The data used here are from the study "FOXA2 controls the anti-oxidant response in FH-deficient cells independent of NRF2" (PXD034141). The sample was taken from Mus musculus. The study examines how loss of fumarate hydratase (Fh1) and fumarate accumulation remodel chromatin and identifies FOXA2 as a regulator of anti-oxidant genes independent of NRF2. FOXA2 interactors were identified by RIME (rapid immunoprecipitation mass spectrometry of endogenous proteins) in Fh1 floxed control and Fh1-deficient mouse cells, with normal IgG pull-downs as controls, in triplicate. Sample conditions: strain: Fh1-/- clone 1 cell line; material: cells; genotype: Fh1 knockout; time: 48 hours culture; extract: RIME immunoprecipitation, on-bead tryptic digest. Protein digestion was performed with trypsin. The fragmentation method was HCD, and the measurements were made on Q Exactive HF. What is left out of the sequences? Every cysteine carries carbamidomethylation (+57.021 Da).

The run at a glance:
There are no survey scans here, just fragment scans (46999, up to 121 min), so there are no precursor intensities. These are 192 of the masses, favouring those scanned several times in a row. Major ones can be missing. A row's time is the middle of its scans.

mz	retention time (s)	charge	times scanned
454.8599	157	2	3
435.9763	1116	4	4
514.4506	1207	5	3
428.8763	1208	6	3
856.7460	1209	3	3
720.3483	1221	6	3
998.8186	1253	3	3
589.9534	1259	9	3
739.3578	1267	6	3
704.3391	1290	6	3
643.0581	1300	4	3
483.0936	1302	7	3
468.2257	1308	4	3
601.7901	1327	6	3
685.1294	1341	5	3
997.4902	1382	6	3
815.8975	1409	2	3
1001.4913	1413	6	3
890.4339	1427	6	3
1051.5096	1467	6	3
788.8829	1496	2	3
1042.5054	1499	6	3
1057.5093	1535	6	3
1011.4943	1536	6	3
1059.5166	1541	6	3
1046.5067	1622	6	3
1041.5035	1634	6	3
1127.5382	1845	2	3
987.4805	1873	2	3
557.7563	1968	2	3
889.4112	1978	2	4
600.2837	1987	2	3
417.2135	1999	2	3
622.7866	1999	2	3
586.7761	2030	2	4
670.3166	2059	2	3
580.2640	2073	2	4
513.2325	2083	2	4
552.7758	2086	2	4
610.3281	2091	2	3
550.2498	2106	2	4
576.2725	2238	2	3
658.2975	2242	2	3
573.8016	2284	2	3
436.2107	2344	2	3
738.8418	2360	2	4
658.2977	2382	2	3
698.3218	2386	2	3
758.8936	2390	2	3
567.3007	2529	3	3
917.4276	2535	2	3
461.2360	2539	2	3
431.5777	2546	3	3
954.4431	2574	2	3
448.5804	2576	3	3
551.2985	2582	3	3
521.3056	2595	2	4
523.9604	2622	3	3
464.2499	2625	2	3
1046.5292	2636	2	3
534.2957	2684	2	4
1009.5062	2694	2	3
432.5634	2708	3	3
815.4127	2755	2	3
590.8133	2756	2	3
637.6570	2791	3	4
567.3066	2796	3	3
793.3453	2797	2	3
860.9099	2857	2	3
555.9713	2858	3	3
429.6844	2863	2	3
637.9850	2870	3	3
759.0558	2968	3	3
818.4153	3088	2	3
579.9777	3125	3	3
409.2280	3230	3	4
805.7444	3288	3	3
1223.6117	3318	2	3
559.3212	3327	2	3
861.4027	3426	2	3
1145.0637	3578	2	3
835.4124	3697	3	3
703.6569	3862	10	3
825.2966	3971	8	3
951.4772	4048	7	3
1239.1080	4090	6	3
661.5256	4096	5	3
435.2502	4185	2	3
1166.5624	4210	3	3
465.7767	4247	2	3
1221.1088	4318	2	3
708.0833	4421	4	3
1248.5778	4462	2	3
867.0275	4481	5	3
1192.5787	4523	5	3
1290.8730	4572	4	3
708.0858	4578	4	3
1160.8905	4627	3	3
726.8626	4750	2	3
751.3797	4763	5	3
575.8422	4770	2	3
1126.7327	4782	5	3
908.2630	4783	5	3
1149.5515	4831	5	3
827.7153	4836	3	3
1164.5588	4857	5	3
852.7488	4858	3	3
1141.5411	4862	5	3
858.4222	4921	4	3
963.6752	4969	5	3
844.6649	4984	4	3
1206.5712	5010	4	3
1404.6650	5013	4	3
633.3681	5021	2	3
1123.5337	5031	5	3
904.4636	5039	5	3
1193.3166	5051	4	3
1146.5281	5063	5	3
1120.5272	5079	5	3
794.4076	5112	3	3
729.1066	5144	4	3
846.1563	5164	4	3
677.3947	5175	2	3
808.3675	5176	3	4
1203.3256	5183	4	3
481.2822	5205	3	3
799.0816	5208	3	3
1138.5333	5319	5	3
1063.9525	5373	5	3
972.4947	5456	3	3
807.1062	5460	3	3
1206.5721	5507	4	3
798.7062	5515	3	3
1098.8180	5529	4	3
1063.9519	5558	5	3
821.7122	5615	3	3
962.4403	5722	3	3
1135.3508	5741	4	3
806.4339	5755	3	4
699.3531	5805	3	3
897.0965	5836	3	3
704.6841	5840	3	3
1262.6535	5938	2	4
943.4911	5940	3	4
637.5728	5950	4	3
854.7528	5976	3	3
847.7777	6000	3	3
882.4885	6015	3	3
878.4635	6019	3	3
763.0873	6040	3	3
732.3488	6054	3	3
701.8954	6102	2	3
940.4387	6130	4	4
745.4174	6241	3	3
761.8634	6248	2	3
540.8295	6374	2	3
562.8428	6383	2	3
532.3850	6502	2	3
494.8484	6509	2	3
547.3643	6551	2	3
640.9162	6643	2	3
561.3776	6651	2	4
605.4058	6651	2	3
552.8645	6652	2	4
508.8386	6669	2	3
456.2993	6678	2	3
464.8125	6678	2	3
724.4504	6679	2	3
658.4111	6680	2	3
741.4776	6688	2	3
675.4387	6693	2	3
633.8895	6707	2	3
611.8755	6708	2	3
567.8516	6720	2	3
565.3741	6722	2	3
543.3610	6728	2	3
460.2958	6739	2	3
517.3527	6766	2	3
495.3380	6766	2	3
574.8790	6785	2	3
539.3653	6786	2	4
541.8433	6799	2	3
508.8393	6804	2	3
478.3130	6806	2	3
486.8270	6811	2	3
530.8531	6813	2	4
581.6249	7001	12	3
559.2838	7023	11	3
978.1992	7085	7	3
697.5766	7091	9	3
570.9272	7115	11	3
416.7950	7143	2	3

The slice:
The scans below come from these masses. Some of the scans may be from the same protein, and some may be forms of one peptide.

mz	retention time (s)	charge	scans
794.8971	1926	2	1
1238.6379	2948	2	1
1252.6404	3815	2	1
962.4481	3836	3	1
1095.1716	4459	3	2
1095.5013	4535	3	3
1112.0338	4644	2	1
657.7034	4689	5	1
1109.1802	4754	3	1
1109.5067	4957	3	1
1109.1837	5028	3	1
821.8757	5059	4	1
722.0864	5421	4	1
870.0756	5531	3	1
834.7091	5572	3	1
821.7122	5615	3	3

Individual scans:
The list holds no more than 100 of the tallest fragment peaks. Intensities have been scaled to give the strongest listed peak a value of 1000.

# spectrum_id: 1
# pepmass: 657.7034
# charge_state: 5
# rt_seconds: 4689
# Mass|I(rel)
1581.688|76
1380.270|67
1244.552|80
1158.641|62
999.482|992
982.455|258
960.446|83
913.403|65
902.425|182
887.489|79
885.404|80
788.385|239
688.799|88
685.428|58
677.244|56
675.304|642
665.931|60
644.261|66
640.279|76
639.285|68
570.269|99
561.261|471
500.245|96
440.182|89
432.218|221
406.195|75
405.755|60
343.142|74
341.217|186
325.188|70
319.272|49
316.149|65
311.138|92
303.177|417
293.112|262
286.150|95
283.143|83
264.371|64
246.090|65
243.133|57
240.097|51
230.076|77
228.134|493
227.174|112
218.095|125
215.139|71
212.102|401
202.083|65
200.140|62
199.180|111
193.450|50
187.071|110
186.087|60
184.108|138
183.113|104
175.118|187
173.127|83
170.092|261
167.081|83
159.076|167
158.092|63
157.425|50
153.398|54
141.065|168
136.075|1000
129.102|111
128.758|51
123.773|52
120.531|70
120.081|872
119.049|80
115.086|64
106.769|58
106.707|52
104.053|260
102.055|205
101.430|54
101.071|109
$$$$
Fragment assignments:
175.118: y(1) +R
303.177: y(2) +Q
432.218: y(3) +E
561.261: y(4) +E
675.304: y(5) +N
788.385: y(6) +L
902.425: y(7) +N
999.482: y(8) +P
500.245: y(8)^2
187.071: b(2) +AD
677.244: b(6)
158.092: y(1)-NH3
286.150: y(2)-NH3
885.404: y(7)-NH3
982.455: y(8)-NH3
644.261: b(11)-NH3^2
159.076: a(2)
184.108: int PN-CO
186.087: int NA
199.180: int IL-CO
200.140: int LN-CO
202.083: int DN-CO
212.102: int PN
215.139: int EI-CO
218.095: int NM-CO
227.174: int IL
228.134: int LN
230.076: int DN
243.133: int EI
246.090: int NM
283.143: int FY-CO
293.112: int YE
311.138: int FY
325.188: int PNL
341.217: int ILN
343.142: int NMP
406.195: int YEI
440.182: int FYE
101.071: imm. Q
102.055: imm. E
104.053: imm. M
120.081: imm. F
136.075: imm. Y
Possible sequences:
- ADNN[Deamidated]FNKEQQNAFYEILNMPNLNEEQR, 20%
- ADNNFN[Deamidated]KEQQNAFYEILNMPNLNEEQR, 20%
- ADN[Deamidated]NFNKEQQNAFYEILNMPNLNEEQR, 20%
- ADNNFNKEQQN[Deamidated]AFYEILNMPNLNEEQR, 10%
- another sequence or form, 30%

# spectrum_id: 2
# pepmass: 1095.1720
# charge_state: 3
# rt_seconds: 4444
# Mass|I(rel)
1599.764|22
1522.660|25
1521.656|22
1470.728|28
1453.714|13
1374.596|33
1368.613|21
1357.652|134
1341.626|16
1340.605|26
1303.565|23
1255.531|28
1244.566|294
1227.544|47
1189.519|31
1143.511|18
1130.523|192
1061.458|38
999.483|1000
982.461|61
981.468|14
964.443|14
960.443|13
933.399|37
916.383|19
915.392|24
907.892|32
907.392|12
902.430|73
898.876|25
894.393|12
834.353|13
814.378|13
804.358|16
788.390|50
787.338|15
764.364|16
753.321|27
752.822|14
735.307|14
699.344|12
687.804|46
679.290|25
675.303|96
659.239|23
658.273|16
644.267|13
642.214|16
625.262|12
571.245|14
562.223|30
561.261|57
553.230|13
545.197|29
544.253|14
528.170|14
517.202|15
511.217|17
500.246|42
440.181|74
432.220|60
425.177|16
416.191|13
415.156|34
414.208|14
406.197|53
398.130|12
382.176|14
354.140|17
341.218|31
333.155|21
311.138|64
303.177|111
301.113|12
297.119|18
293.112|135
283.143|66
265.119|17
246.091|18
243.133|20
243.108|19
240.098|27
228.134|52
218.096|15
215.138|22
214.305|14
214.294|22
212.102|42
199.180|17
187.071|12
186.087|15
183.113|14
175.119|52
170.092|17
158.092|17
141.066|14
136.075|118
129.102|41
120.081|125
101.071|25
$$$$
Fragment assignments:
175.119: y(1) +R
303.177: y(2) +Q
432.220: y(3) +E
561.261: y(4) +E
675.303: y(5) +N
788.390: y(6) +L
902.430: y(7) +N
999.483: y(8) +P
500.246: y(8)^2
1130.523: y(9) +M
1244.566: y(10) +N
1357.652: y(11) +L
1470.728: y(12) +I
1599.764: y(13) +E
187.071: b(2) +AD
301.113: b(3) +N
415.156: b(4) +N
562.223: b(5) +F
804.358: b(7) +NK
933.399: b(8) +E
1061.458: b(9) +Q
1189.519: b(10) +Q
1303.565: b(11) +N
1374.596: b(12) +A
687.804: b(12)^2
1521.656: b(13) +F
907.392: b(15)^2 +YE
158.092: y(1)-NH3
414.208: y(3)-H2O
658.273: y(5)-NH3
981.468: y(8)-H2O
982.461: y(8)-NH3
1227.544: y(10)-NH3
1453.714: y(12)-NH3
398.130: b(4)-NH3
545.197: b(5)-NH3
659.239: b(6)-NH3
787.338: b(7)-NH3
915.392: b(8)-H2O
916.383: b(8)-NH3
679.290: b(12)-NH3^2
752.822: b(13)-NH3^2
834.353: b(14)-NH3^2
898.876: b(15)-NH3^2
186.087: int NA
212.102: int PN
215.138: int EI-CO
218.096: int NM-CO
228.134: int LN
243.108: int QN
243.133: int EI
246.091: int NM
265.119: int YE-CO
283.143: int FY-CO
293.112: int YE
311.138: int FY
333.155: int NAF
341.218: int ILN
382.176: int AFY
406.197: int YEI
440.181: int FYE
511.217: int AFYE
101.071: imm. Q
120.081: imm. F
136.075: imm. Y
1522.660: b(13) iso1
Possible sequences:
- ADNNFNKEQQNAFYEILNMPNLNEEQR, 99%

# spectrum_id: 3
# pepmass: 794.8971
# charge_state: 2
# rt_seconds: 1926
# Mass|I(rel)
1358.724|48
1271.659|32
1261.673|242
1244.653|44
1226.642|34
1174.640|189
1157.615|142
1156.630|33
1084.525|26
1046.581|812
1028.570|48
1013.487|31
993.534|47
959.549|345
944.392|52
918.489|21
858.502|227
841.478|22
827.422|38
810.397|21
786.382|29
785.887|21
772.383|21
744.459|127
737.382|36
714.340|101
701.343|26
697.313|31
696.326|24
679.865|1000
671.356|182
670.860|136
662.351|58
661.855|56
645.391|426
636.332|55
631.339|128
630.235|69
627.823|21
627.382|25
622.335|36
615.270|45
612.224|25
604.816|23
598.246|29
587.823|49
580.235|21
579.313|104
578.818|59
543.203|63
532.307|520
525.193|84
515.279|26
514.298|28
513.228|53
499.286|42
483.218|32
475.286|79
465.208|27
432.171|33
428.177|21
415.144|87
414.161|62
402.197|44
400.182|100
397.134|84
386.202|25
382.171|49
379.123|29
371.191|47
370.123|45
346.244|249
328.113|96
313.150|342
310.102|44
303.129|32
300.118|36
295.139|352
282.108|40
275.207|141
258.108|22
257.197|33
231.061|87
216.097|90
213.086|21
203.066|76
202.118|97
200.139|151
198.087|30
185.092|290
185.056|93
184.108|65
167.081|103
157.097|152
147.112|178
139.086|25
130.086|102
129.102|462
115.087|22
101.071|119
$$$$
Fragment assignments:
147.112: y(1) +K
275.207: y(2) +K
346.244: y(3) +A
475.286: y(4) +E
532.307: y(5) +G
645.391: y(6) +L
744.459: y(7) +V
858.502: y(8) +N
959.549: y(9) +T
1046.581: y(10) +S
1174.640: y(11) +Q
587.823: y(11)^2
1261.673: y(12) +S
631.339: y(12)^2
1358.724: y(13) +P
679.865: y(13)^2
737.382: y(14)^2 +D
231.061: b(2) +DD
328.113: b(3) +P
415.144: b(4) +S
543.203: b(5) +Q
630.235: b(6) +S
944.392: b(9) +TNV
129.102: y(1)-H2O
130.086: y(1)-NH3
257.197: y(2)-H2O
514.298: y(5)-H2O
515.279: y(5)-NH3
627.382: y(6)-H2O
841.478: y(8)-NH3
1028.570: y(10)-H2O
1156.630: y(11)-H2O
1157.615: y(11)-NH3
578.818: y(11)-H2O^2
579.313: y(11)-NH3^2
1244.653: y(12)-NH3
622.335: y(12)-H2O^2
670.860: y(13)-H2O^2
671.356: y(13)-NH3^2
310.102: b(3)-H2O
397.134: b(4)-H2O
525.193: b(5)-H2O
612.224: b(6)-H2O
203.066: a(2)
300.118: a(3)
785.887: parent-H2O^2
786.382: parent-NH3^2
157.097: int PS-CO
167.081: int PS-H2O
185.092: int PS
198.087: int SQ-H2O
200.139: int AK
213.086: int DP
216.097: int SQ
258.108: int GEA
295.139: int PSQ-H2O
303.129: int SQS
313.150: int PSQ
371.191: int LGEA
386.202: int GEAK
400.182: int PSQS
402.197: int STNV
428.177: int DPSQ
615.270: int PSQSTN
101.071: imm. Q
Possible sequences:
- DDPSQSTNVLGEAKK, 99%

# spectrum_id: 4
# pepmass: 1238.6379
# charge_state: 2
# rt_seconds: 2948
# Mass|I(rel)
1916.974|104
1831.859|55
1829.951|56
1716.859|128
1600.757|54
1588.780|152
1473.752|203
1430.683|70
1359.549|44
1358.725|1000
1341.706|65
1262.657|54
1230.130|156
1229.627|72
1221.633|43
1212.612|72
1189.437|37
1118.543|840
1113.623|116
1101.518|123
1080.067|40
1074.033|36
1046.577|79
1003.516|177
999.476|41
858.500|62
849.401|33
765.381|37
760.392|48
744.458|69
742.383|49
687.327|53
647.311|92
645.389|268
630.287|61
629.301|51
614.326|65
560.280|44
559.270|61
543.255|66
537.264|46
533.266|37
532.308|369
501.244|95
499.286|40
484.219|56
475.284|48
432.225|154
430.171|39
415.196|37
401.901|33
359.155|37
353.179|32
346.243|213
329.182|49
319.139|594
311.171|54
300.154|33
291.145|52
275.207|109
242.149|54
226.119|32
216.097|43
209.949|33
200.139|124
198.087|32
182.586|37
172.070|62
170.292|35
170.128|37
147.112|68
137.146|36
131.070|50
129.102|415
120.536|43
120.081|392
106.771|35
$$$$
Relative to scan 3, the neutral mass is about 887.48 Da heavier. Recurring here: that scan's y(3), y(4), y(5), y(6), y(7), y(8), y(10) and y(13). Moved by the same mass: that scan's b(2) to 1118.543 (b(10) here), b(5) to 1430.683 (b(13) here), b(9) to 1831.859 (b(17) here).
Fragment assignments:
147.112: y(1) +K
275.207: y(2) +K
346.243: y(3) +A
475.284: y(4) +E
532.308: y(5) +G
645.389: y(6) +L
744.458: y(7) +V
858.500: y(8) +N
1046.577: y(10) +ST
1358.725: y(13) +PSQ
1473.752: y(14) +D
1588.780: y(15) +D
1716.859: y(16) +K
1829.951: y(17) +L
1916.974: y(18) +S
172.070: b(2) +NG
319.139: b(3) +F
432.225: b(4) +I
560.280: b(5) +Q
647.311: b(6) +S
760.392: b(7) +L
1003.516: b(9) +KD
1118.543: b(10) +D
1430.683: b(13) +PSQ
1831.859: b(17)
129.102: y(1)-H2O
1341.706: y(13)-NH3
415.196: b(4)-NH3
543.255: b(5)-NH3
629.301: b(6)-H2O
630.287: b(6)-NH3
742.383: b(7)-H2O
1600.757: b(15)-H2O
291.145: a(3)
1229.627: parent-H2O^2
1230.130: parent-NH3^2
198.087: int QS-H2O
200.139: int AK
216.097: int QS
242.149: int IQ
300.154: int LGE
311.171: int IQS-H2O
329.182: int IQS
359.155: int KDD
120.081: imm. F
Possible sequences:
- NGFIQSLKDDPSQSTNVLGEAKK, 99%

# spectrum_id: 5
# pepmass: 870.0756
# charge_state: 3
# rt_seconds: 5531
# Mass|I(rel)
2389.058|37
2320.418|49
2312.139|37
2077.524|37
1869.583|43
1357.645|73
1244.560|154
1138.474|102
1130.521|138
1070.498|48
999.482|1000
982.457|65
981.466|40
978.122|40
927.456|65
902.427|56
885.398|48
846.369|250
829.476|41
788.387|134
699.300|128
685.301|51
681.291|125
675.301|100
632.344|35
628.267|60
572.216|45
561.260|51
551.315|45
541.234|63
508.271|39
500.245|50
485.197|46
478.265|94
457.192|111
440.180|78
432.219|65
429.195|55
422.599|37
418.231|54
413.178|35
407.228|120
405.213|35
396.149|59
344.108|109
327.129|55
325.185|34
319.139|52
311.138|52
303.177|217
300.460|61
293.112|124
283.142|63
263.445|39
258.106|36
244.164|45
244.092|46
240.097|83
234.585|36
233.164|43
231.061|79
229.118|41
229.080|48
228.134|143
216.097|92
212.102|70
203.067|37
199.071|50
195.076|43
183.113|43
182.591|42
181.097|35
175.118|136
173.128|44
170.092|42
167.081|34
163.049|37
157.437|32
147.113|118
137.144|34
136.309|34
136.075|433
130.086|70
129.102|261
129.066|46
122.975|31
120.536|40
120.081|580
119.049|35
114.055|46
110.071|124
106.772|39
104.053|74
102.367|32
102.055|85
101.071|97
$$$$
Compared with scan 2, the neutral mass is about 675.29 Da lighter. Shared peaks include that scan's y(5), y(6), y(7), y(8), y(8)^2, y(9), y(10) and y(11).
Fragment assignments:
175.118: y(1) +R
303.177: y(2) +Q
432.219: y(3) +E
561.260: y(4) +E
675.301: y(5) +N
788.387: y(6) +L
902.427: y(7) +N
999.482: y(8) +P
500.245: y(8)^2
1130.521: y(9) +M
1244.560: y(10) +N
1357.645: y(11) +L
885.398: y(7)-NH3
981.466: y(8)-H2O
982.457: y(8)-NH3
212.102: int PN
216.097: int NE-CO
228.134: int LN
240.097: int EQ-H2O
244.092: int NE
258.106: int EQ
283.142: int FY-CO
293.112: int YE
311.138: int FY
325.185: int PNL
440.180: int FYE
101.071: imm. Q
102.055: imm. E
104.053: imm. M
120.081: imm. F
136.075: imm. Y
Possible sequences:
- KEQQNAFYEILNMPNLNEEQR, 90%

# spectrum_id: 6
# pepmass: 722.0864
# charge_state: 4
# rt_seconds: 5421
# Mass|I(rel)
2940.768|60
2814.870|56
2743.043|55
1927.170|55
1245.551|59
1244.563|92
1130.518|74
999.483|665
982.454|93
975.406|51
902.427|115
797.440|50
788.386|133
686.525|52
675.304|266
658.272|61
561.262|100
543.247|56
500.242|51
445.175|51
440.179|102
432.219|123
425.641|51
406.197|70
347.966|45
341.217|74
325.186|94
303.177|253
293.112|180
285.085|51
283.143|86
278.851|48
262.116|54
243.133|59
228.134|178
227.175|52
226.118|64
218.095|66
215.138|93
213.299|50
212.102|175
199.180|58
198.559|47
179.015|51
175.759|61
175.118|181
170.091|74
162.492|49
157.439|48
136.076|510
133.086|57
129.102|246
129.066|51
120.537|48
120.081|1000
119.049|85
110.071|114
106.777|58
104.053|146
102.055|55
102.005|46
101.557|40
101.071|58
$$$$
Relative to scan 5, the neutral mass is about 277.11 Da heavier. The peaks in common include that scan's y(2), y(3), y(4), y(5), y(6), y(7), y(8) and y(8)^2.
Fragment assignments:
175.118: y(1) +R
303.177: y(2) +Q
432.219: y(3) +E
561.262: y(4) +E
675.304: y(5) +N
788.386: y(6) +L
902.427: y(7) +N
999.483: y(8) +P
500.242: y(8)^2
262.116: b(2) +FN
543.247: y(4)-H2O
658.272: y(5)-NH3
982.454: y(8)-NH3
199.180: int IL-CO
212.102: int PN
215.138: int EI-CO
227.175: int IL
228.134: int LN
243.133: int EI
293.112: int YE
325.186: int PNL
341.217: int ILN
406.197: int YEI
440.179: int FYE
101.071: imm. Q
102.055: imm. E
104.053: imm. M
120.081: imm. F
136.076: imm. Y
Possible sequences:
- FNKEQQNAFYEILNM[Oxidation]PNLNEEQR, 90%

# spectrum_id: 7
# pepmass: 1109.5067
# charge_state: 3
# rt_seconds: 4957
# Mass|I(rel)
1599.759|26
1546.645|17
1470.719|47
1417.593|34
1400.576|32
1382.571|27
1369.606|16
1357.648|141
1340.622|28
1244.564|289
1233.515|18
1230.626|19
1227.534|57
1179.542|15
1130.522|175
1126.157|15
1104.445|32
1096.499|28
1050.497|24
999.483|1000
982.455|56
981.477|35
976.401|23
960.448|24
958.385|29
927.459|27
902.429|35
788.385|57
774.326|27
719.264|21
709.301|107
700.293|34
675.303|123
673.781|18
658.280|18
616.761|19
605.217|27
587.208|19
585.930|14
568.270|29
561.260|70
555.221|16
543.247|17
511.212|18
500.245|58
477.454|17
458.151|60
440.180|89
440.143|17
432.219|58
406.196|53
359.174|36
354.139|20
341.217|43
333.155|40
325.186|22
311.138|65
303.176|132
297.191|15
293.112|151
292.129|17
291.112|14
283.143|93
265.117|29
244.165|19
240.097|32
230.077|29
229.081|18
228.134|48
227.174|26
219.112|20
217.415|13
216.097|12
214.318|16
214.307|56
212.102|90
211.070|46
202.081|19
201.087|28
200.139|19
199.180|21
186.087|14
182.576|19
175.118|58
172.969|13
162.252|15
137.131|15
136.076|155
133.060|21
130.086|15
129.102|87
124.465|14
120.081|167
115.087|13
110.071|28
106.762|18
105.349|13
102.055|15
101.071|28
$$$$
Relative to scan 2, the neutral mass is about 43.00 Da heavier. Shared peaks include scan 2's y(7), y(8), y(8)^2, y(9), y(10), y(11), y(12) and y(13). Moved by the same mass, divided by the ion's charge: that scan's b(2) to 230.077, b(8) to 976.401, b(12) to 1417.593, b(12)^2 to 709.301.
Fragment assignments:
175.118: y(1) +R
303.176: y(2) +Q
432.219: y(3) +E
561.260: y(4) +E
675.303: y(5) +N
788.385: y(6) +L
902.429: y(7) +N
999.483: y(8) +P
500.245: y(8)^2
1130.522: y(9) +M
1244.564: y(10) +N
1357.648: y(11) +L
1470.719: y(12) +I
1599.759: y(13) +E
230.077: b(2) +[Carbamyl]-AD
976.401: b(8)
616.761: b(10)^2 +QQ
673.781: b(11)^2 +N
1417.593: b(12) +A
709.301: b(12)^2
543.247: y(4)-H2O
658.280: y(5)-NH3
981.477: y(8)-H2O
982.455: y(8)-NH3
1227.534: y(10)-NH3
1340.622: y(11)-NH3
1400.576: b(12)-NH3
774.326: b(13)-NH3^2
202.081: a(2)
186.087: int NA
199.180: int IL-CO
200.139: int LN-CO
212.102: int PN
219.112: int AF
227.174: int IL
228.134: int LN
265.117: int YE-CO
283.143: int FY-CO
293.112: int YE
311.138: int FY
325.186: int PNL
333.155: int NAF
341.217: int ILN
359.174: int LNM
406.196: int YEI
440.180: int FYE
568.270: int PNLNE
101.071: imm. Q
102.055: imm. E
120.081: imm. F
136.076: imm. Y
Possible sequences:
- [Carbamyl]-ADNNFNKEQQNAFYEILNMPNLNEEQR, 85%
- another sequence or form, 15%

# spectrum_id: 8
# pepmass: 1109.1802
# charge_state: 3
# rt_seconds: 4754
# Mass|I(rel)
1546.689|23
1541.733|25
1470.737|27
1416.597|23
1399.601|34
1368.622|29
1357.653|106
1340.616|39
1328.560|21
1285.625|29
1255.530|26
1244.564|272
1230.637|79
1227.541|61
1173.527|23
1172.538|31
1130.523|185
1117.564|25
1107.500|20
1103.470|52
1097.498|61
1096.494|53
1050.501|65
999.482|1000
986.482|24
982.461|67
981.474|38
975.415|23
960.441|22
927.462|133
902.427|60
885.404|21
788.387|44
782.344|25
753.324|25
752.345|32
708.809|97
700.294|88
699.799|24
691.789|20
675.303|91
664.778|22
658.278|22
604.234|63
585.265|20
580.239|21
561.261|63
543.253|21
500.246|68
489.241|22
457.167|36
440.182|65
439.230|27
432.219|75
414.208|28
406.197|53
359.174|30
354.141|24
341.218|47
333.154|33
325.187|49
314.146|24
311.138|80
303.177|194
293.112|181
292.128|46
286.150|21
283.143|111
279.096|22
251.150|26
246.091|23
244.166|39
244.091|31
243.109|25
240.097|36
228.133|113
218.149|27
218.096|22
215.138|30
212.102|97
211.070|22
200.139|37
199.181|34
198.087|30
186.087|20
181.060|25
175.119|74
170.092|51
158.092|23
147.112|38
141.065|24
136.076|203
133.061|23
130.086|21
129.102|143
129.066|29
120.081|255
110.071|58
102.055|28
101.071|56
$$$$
Against scan 2, the neutral mass is about 42.02 Da heavier. Shared peaks include that scan's y(6), y(7), y(8), y(8)^2, y(9), y(10), y(11) and y(12). Moved by the same mass, divided by the ion's charge: scan 2's b(5) to 604.234, b(8) to 975.415, b(9) to 1103.470, b(12)^2 to 708.809.
Fragment assignments:
175.119: y(1) +R
303.177: y(2) +Q
432.219: y(3) +E
561.261: y(4) +E
675.303: y(5) +N
788.387: y(6) +L
902.427: y(7) +N
999.482: y(8) +P
500.246: y(8)^2
1130.523: y(9) +M
1244.564: y(10) +N
1357.653: y(11) +L
1470.737: y(12) +I
457.167: b(4)
604.234: b(5) +F
975.415: b(8) +NKE
1103.470: b(9) +Q
708.809: b(12)^2 +QNA
782.344: b(13)^2 +F
158.092: y(1)-NH3
286.150: y(2)-NH3
414.208: y(3)-H2O
543.253: y(4)-H2O
658.278: y(5)-NH3
885.404: y(7)-NH3
981.474: y(8)-H2O
982.461: y(8)-NH3
1227.541: y(10)-NH3
1340.616: y(11)-NH3
211.070: b(2)-H2O
664.778: b(11)-NH3^2
699.799: b(12)-H2O^2
700.294: b(12)-NH3^2
186.087: int NA
200.139: int LN-CO
212.102: int PN
218.096: int NM-CO
228.133: int LN
243.109: int QN
244.091: int NE
246.091: int NM
283.143: int FY-CO
293.112: int YE
311.138: int FY
314.146: int QNA
325.187: int PNL
333.154: int NAF
341.218: int ILN
359.174: int LNM
406.197: int YEI
439.230: int PNLN
440.182: int FYE
101.071: imm. Q
102.055: imm. E
120.081: imm. F
136.076: imm. Y
Possible sequences:
- [Acetyl]-ADNNFNKEQQNAFYEILNMPNLNEEQR, 85%
- another sequence or form, 15%

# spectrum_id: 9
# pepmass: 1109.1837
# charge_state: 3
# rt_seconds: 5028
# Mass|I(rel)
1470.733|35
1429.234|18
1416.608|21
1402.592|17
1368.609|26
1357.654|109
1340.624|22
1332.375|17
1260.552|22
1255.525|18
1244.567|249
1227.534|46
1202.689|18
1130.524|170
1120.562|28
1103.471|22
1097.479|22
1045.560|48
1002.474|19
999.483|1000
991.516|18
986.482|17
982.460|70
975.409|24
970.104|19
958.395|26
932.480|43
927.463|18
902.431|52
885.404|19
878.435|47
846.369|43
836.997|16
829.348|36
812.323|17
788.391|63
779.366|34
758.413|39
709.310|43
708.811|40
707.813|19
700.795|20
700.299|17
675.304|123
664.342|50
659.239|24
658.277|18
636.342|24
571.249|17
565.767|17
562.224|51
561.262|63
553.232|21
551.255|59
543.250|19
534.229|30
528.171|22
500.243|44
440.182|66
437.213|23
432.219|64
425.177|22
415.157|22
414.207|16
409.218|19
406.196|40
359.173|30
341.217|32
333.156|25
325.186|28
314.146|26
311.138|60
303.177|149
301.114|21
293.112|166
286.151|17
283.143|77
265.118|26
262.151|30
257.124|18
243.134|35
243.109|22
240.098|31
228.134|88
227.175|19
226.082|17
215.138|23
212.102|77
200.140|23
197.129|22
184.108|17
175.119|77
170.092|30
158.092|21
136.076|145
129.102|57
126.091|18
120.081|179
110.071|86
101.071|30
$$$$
Same precursor as scan 8, but 5 min later. A modification may sit on another residue here, which would move the fragments between the two sites. Recurring here: that scan's y(6), y(7), y(8), y(8)^2, y(9), y(10), y(11) and y(12).
Fragment assignments:
175.119: y(1) +R
303.177: y(2) +Q
432.219: y(3) +E
561.262: y(4) +E
675.304: y(5) +N
788.391: y(6) +L
902.431: y(7) +N
999.483: y(8) +P
500.243: y(8)^2
1130.524: y(9) +M
565.767: y(9)^2
1244.567: y(10) +N
1357.654: y(11) +L
1470.733: y(12) +I
301.114: b(3) +ADN
415.157: b(4) +N
562.224: b(5) +F
846.369: b(7) +NK[Acetyl]
975.409: b(8) +E
1103.471: b(9) +Q
1416.608: b(12) +QNA
708.811: b(12)^2
158.092: y(1)-NH3
286.151: y(2)-NH3
414.207: y(3)-H2O
543.250: y(4)-H2O
658.277: y(5)-NH3
885.404: y(7)-NH3
982.460: y(8)-NH3
1227.534: y(10)-NH3
1340.624: y(11)-NH3
659.239: b(6)-NH3
829.348: b(7)-NH3
958.395: b(8)-NH3
700.299: b(12)-NH3^2
534.229: a(5)
184.108: int PN-CO
200.140: int LN-CO
212.102: int PN
215.138: int EI-CO
227.175: int IL
228.134: int LN
243.109: int QN
243.134: int EI
257.124: int QQ
265.118: int YE-CO
283.143: int FY-CO
293.112: int YE
311.138: int FY
314.146: int QNA
325.186: int PNL
333.156: int NAF
341.217: int ILN
359.173: int LNM
406.196: int YEI
440.182: int FYE
101.071: imm. Q
120.081: imm. F
126.091: imm. K(ac)-NH3
136.076: imm. Y
700.795: b(12)-NH3^2 iso1
709.310: b(12)^2 iso1
Possible sequences:
- ADNNFNK[Acetyl]EQQNAFYEILNMPNLNEEQR, 90%

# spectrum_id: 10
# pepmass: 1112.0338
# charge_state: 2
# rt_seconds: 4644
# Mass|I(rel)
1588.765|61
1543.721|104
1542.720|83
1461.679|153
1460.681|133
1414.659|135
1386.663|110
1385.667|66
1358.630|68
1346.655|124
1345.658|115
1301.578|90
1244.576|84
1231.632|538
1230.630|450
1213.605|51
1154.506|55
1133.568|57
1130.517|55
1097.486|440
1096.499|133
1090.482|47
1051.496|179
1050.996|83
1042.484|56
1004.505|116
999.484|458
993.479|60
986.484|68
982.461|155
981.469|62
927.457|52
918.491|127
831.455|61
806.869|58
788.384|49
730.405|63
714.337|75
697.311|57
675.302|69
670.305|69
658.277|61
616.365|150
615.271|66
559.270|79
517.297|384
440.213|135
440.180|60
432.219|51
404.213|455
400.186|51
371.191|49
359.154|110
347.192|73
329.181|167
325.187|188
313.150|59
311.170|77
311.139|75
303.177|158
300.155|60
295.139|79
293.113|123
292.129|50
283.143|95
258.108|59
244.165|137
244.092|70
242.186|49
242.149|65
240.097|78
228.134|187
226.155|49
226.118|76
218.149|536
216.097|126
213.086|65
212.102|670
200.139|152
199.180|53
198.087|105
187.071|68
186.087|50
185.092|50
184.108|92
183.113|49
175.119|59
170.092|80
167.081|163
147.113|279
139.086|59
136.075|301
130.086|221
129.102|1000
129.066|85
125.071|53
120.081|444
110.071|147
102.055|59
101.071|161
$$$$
Compared with scan 5, the neutral mass is about 385.15 Da lighter. Shared peaks include that scan's y(1), y(2), y(3), y(5), y(6), y(8), y(9) and y(10).
Fragment assignments:
175.119: y(1) +R
303.177: y(2) +Q
432.219: y(3) +E
675.302: y(5) +NE
788.384: y(6) +L
999.484: y(8) +PN
1130.517: y(9) +M
1244.576: y(10) +N
658.277: y(5)-NH3
981.469: y(8)-H2O
982.461: y(8)-NH3
101.071: a(1)
102.055: imm. E
120.081: imm. F
136.075: imm. Y
Possible sequences:
- QNAFYEILNMPNLNEEQR, 55%
- another sequence or form, 45%

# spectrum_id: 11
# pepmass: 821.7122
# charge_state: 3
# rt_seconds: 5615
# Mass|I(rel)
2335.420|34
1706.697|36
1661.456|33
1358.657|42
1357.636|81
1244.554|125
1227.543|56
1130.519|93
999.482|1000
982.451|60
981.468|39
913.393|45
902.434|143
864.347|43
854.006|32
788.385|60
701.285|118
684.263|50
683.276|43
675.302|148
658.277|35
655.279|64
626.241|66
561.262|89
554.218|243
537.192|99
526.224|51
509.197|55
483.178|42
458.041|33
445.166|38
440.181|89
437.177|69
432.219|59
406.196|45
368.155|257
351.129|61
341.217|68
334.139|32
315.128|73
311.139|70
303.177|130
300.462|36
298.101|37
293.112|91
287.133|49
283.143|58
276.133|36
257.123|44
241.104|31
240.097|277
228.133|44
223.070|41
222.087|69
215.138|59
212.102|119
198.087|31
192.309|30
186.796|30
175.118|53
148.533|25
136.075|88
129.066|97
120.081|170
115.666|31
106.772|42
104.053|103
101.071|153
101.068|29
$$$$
Against scan 5, the neutral mass is about 145.09 Da lighter. Shared peaks include that scan's y(4), y(5), y(6), y(7), y(8), y(9), y(10) and y(11).
Fragment assignments:
175.118: y(1) +R
303.177: y(2) +Q
432.219: y(3) +E
561.262: y(4) +E
675.302: y(5) +N
788.385: y(6) +L
902.434: y(7) +N
999.482: y(8) +P
1130.519: y(9) +M
1244.554: y(10) +N
1357.636: y(11) +L
483.178: b(4)
554.218: b(5) +A
701.285: b(6) +F
864.347: b(7) +Y
658.277: y(5)-NH3
981.468: y(8)-H2O
982.451: y(8)-NH3
1227.543: y(10)-NH3
240.097: b(2)-H2O
368.155: b(3)-H2O
537.192: b(5)-NH3
683.276: b(6)-H2O
684.263: b(6)-NH3
526.224: a(5)
212.102: int PN
228.133: int LN
257.123: int QQ
283.143: int FY-CO
293.112: int YE
311.139: int FY
341.217: int ILN
406.196: int YEI
440.181: int FYE
101.071: imm. Q
104.053: imm. M
120.081: imm. F
136.075: imm. Y
Possible sequences:
- EQQN[Ammonia-loss]AFYEILNMPNLNEEQR, 50%
- EQQ[Ammonia-loss]NAFYEILNMPNLNEEQR, 15%
- EQ[Ammonia-loss]QNAFYEILNMPNLNEEQR, 10%
- another sequence or form, 25%

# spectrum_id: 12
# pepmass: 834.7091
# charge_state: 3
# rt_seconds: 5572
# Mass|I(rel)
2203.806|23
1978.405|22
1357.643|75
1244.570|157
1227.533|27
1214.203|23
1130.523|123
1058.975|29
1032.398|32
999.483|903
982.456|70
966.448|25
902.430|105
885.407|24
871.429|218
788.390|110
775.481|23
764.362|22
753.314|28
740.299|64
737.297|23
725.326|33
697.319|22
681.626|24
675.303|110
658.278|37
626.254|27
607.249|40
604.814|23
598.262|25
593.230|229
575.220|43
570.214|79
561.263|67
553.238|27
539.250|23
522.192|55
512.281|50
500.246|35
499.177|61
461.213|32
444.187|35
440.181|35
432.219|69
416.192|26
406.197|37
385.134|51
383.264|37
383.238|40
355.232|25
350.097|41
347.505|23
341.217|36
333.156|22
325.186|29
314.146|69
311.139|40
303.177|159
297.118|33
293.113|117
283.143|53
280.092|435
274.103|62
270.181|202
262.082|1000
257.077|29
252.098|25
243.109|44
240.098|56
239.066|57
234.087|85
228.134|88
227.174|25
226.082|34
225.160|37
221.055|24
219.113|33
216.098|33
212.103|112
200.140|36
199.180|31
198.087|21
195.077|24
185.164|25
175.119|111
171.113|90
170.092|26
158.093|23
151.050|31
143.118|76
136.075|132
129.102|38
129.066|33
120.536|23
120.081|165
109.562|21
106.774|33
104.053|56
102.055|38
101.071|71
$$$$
Compared with scan 5, the neutral mass is about 106.10 Da lighter. Recurring here: that scan's y(5), y(6), y(7), y(8), y(8)^2, y(9), y(10) and y(11).
Fragment assignments:
175.119: y(1) +R
303.177: y(2) +Q
432.219: y(3) +E
561.263: y(4) +E
675.303: y(5) +N
788.390: y(6) +L
902.430: y(7) +N
999.483: y(8) +P
500.246: y(8)^2
1130.523: y(9) +M
1244.570: y(10) +N
1357.643: y(11) +L
280.092: b(2) +E[Cation:Na]Q
522.192: b(4) +QN
593.230: b(5) +A
740.299: b(6) +F
1032.398: b(8) +YE
158.093: y(1)-NH3
658.278: y(5)-NH3
885.407: y(7)-NH3
982.456: y(8)-NH3
1227.533: y(10)-NH3
262.082: b(2)-H2O
575.220: b(5)-H2O
252.098: a(2)
199.180: int IL-CO
200.140: int LN-CO
212.103: int PN
219.113: int AF
227.174: int IL
228.134: int LN
243.109: int QN
283.143: int FY-CO
293.113: int YE
311.139: int FY
314.146: int QNA
325.186: int PNL
333.156: int NAF
341.217: int ILN
406.197: int YEI
440.181: int FYE
461.213: int QNAF
697.319: int PNLNEE
101.071: imm. Q
102.055: imm. E
104.053: imm. M
120.081: imm. F
136.075: imm. Y
Possible sequences:
- EQQNAFYEILNMPNLNEEQR + a sodium ion in place of a proton (+21.982 Da) (site open), 90%

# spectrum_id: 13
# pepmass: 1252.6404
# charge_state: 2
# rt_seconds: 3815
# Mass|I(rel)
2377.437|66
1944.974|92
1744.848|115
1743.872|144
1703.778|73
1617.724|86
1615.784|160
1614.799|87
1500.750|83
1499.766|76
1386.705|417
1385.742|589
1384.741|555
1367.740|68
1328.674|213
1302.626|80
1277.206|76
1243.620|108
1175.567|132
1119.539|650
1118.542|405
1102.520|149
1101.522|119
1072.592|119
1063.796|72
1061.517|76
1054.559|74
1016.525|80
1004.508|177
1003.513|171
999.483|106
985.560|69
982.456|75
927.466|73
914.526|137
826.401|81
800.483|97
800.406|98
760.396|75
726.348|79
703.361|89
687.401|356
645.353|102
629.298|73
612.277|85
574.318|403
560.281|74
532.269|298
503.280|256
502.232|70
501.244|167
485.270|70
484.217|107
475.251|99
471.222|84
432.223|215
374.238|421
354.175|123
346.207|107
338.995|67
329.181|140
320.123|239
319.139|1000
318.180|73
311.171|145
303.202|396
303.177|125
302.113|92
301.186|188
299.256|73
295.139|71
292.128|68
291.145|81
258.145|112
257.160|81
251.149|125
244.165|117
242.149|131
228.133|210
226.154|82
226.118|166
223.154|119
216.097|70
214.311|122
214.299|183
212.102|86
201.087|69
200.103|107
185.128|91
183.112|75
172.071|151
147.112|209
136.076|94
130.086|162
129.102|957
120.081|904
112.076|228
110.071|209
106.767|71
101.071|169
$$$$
Compared with scan 4, this peptide measures about 28.01 Da heavier. Shared peaks include that scan's b(2), b(3), b(4), b(5), b(7), b(9), b(10) and y(1). Moved by the same mass: that scan's y(3) to 374.238, y(4) to 503.280, y(13) to 1386.705.
Fragment assignments:
147.112: y(1) +K
303.202: y(2) +K[Formyl]
374.238: y(3) +A
503.280: y(4) +E
1386.705: y(13)
172.071: b(2) +NG
319.139: b(3) +F
432.223: b(4) +I
560.281: b(5) +Q
760.396: b(7) +SL
1003.513: b(9) +KD
1118.542: b(10) +D
1302.626: b(12) +PS
1944.974: b(18)
129.102: y(1)-H2O
130.086: y(1)-NH3
485.270: y(4)-H2O
302.113: b(3)-NH3
629.298: b(6)-H2O
291.145: a(3)
1243.620: parent-H2O^2
311.171: int IQS-H2O
318.180: int GFI
329.181: int IQS
101.071: imm. Q
120.081: imm. F
1004.508: b(9) iso1
Possible sequences:
- NGFIQSLKDDPSQSTNVLGEAK[Formyl]K, 85%
- another sequence or form, 15%

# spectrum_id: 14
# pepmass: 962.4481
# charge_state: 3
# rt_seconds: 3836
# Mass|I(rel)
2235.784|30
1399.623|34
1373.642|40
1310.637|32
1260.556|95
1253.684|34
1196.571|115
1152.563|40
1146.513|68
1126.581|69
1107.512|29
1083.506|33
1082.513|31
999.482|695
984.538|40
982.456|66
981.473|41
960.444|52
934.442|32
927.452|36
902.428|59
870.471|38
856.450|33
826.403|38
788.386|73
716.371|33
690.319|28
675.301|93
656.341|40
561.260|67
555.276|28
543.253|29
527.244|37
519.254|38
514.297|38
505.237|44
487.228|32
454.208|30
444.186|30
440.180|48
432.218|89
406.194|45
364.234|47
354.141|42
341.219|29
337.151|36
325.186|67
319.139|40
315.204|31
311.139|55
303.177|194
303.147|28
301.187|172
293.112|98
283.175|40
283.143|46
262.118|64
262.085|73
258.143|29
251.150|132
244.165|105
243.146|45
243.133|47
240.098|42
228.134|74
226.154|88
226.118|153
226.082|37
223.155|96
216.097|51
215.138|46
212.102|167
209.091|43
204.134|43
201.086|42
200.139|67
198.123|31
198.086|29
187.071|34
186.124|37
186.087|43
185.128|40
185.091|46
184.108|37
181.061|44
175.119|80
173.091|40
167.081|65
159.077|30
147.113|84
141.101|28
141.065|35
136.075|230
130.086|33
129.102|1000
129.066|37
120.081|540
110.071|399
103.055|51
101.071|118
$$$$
Same neutral mass as scan 6, in a different charge state, but 26 min earlier. The peaks in common include that scan's y(1), y(2), y(3), y(4), y(5), y(6), y(7) and y(8).
Fragment assignments:
175.119: y(1) +R
303.177: y(2) +Q
432.218: y(3) +E
561.260: y(4) +E
675.301: y(5) +N
788.386: y(6) +L
902.428: y(7) +N
999.482: y(8) +P
1146.513: y(9) +M[Oxidation]
1260.556: y(10) +N
1373.642: y(11) +L
262.118: b(2) +FN
519.254: b(4) +KE
960.444: b(8)
1107.512: b(9) +F
1399.623: b(11) +YE
543.253: y(4)-H2O
981.473: y(8)-H2O
982.456: y(8)-NH3
1082.513: y(9)-CH4SO
325.186: int PNL
341.219: int ILN
406.194: int YEI
440.180: int FYE
101.071: imm. Q
120.081: imm. F
136.075: imm. Y
Possible sequences:
- FNKEQQNAFYEILNM[Oxidation]PNLNEEQR, 99%

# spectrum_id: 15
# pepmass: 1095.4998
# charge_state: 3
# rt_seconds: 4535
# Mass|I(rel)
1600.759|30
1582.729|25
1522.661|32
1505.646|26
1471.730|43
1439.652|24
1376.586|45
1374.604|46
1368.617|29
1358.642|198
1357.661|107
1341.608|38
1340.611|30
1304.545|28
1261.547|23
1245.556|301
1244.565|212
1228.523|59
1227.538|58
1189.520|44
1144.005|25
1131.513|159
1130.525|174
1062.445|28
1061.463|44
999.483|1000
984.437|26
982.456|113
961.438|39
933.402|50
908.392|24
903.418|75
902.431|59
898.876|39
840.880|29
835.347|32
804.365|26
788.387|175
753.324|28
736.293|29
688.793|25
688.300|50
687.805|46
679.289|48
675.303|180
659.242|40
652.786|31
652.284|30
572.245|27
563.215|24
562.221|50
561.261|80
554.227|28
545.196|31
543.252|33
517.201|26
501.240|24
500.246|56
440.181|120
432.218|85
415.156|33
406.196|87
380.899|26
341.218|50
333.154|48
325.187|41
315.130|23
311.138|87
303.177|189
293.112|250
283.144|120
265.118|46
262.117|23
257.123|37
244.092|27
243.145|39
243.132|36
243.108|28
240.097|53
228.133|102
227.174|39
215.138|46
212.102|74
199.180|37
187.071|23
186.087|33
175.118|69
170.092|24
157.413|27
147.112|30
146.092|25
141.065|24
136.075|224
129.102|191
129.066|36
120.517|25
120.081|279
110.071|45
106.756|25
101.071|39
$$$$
Relative to scan 2, this peptide measures about 0.98 Da heavier. Recurring here: that scan's y(3), y(4), y(5), y(6), y(7), y(8), y(8)^2 and y(9). Shifted by that mass: that scan's y(10) to 1245.556, y(11) to 1358.642, y(12) to 1471.730, y(13) to 1600.759.
Fragment assignments:
175.118: y(1) +R
303.177: y(2) +Q
432.218: y(3) +E
561.261: y(4) +E
675.303: y(5) +N
788.387: y(6) +L
902.431: y(7) +N
999.483: y(8) +P
500.246: y(8)^2
1130.525: y(9) +M
1245.556: y(10) +N[Deamidated]
1358.642: y(11) +L
1471.730: y(12) +I
1600.759: y(13) +E
187.071: b(2) +AD
415.156: b(4) +NN
562.221: b(5) +F
804.365: b(7) +NK
933.402: b(8) +E
1061.463: b(9) +Q
1189.520: b(10) +Q
652.284: b(11)^2 +N
1374.604: b(12) +A
687.805: b(12)^2
543.252: y(4)-H2O
982.456: y(8)-NH3
1227.538: y(10)-H2O
1228.523: y(10)-NH3
1340.611: y(11)-H2O
1341.608: y(11)-NH3
545.196: b(5)-NH3
659.242: b(6)-NH3
679.289: b(12)-NH3^2
898.876: b(15)-NH3^2
186.087: int NA
199.180: int IL-CO
212.102: int PN
215.138: int EI-CO
227.174: int IL
228.133: int NL
243.108: int QN
243.132: int EI
243.145: int NK
244.092: int NE
257.123: int QQ
262.117: int NF
265.118: int YE-CO
283.144: int FY-CO
293.112: int YE
311.138: int FY
325.187: int PNL
333.154: int NAF
406.196: int YEI
440.181: int FYE
101.071: imm. Q
120.081: imm. F
136.075: imm. Y
652.786: b(11)^2 iso1
688.300: b(12)^2 iso1
Possible sequences:
- ADNNFNKEQQNAFYEILN[Deamidated]MPNLNEEQR, 95%

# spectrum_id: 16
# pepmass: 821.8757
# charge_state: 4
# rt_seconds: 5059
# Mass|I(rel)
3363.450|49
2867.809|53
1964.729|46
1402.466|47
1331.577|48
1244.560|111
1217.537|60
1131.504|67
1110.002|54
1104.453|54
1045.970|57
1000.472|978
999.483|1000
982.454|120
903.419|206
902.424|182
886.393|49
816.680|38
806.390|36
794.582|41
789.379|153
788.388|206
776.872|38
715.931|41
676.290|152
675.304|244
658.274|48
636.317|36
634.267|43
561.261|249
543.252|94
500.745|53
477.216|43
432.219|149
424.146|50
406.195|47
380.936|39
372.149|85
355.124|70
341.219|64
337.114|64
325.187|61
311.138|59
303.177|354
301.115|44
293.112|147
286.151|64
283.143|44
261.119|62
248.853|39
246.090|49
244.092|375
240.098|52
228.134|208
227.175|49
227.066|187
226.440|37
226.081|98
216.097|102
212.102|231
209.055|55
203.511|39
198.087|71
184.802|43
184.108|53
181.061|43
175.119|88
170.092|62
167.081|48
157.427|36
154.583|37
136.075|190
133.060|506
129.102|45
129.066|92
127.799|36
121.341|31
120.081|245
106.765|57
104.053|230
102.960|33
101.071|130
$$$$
Fragment assignments:
175.119: y(1) +R
303.177: y(2) +Q
432.219: y(3) +E
561.261: y(4) +E
675.304: y(5) +N
788.388: y(6) +L
903.419: y(7) +N[Deamidated]
1000.472: y(8) +P
1131.504: y(9) +M
301.115: b(3) +ADN
286.151: y(2)-NH3
543.252: y(4)-H2O
658.274: y(5)-NH3
886.393: y(7)-NH3
982.454: y(8)-H2O
341.219: int ILN
406.195: int YEI
101.071: imm. Q
104.053: imm. M
120.081: imm. F
136.075: imm. Y
Possible sequences:
- ADNNFNKEQQNAFYEILNMPN[Deamidated]LNEEQR, 50%
- ADNNFNKEQQN[Deamidated]AFYEILNMPNLNEEQR, 10%
- ADNNFNKEQQNAFYEILNMPNLN[Deamidated]EEQR, 5%
- ADNNFN[Deamidated]KEQQNAFYEILNMPNLNEEQR, 5%
- another sequence or form, 30%

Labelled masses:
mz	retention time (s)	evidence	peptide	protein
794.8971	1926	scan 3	DDPSQSTNVLGEAKK	spa of Staphylococcus aureus, a contaminant
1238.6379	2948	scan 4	NGFIQSLKDDPSQSTNVLGEAKK	spa of Staphylococcus aureus, a contaminant
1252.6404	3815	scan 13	NGFIQSLKDDPSQSTNVLGEAK[Formyl]K	spa of Staphylococcus aureus, a contaminant
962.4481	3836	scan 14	FNKEQQNAFYEILNM[Oxidation]PNLNEEQR	spa of Staphylococcus aureus, a contaminant
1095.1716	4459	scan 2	ADNNFNKEQQNAFYEILNMPNLNEEQR	spa of Staphylococcus aureus, a contaminant
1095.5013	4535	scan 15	ADNNFNKEQQNAFYEILN[Deamidated]MPNLNEEQR	spa of Staphylococcus aureus, a contaminant
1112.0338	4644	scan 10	QNAFYEILNMPNLNEEQR (uncertain)	spa of Staphylococcus aureus, a contaminant, if the peptide is right
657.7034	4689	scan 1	ADNN[Deamidated]FNKEQQNAFYEILNMPNLNEEQR (only a guess)	spa of Staphylococcus aureus, a contaminant, if the peptide is right
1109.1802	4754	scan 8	[Acetyl]-ADNNFNKEQQNAFYEILNMPNLNEEQR	spa of Staphylococcus aureus, a contaminant
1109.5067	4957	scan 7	[Carbamyl]-ADNNFNKEQQNAFYEILNMPNLNEEQR	spa of Staphylococcus aureus, a contaminant
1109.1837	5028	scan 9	ADNNFNK[Acetyl]EQQNAFYEILNMPNLNEEQR	spa of Staphylococcus aureus, a contaminant
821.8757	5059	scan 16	ADNNFNKEQQNAFYEILNMPN[Deamidated]LNEEQR (only a guess)	spa of Staphylococcus aureus, a contaminant, if the peptide is right
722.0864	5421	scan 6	FNKEQQNAFYEILNM[Oxidation]PNLNEEQR	spa of Staphylococcus aureus, a contaminant
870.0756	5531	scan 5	KEQQNAFYEILNMPNLNEEQR	spa of Staphylococcus aureus, a contaminant
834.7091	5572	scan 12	EQQNAFYEILNMPNLNEEQR, carrying a sodium ion in place of a proton (+21.982 Da) at an undetermined site	spa of Staphylococcus aureus, a contaminant
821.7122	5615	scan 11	EQQN[Ammonia-loss]AFYEILNMPNLNEEQR (uncertain)	spa of Staphylococcus aureus, a contaminant, if the peptide is right

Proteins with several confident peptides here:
- Scans 2, 3, 4, 5, 6, 7, 8, 9, 12, 13, 14 and 15: 6 peptides of Immunoglobulin G-binding protein A (spa, P38507, Staphylococcus aureus), a common contaminant. These scans cover residues 123-145 and 154-180 of its 508 residues. Scans 1, 10, 11 and 16 may belong here too.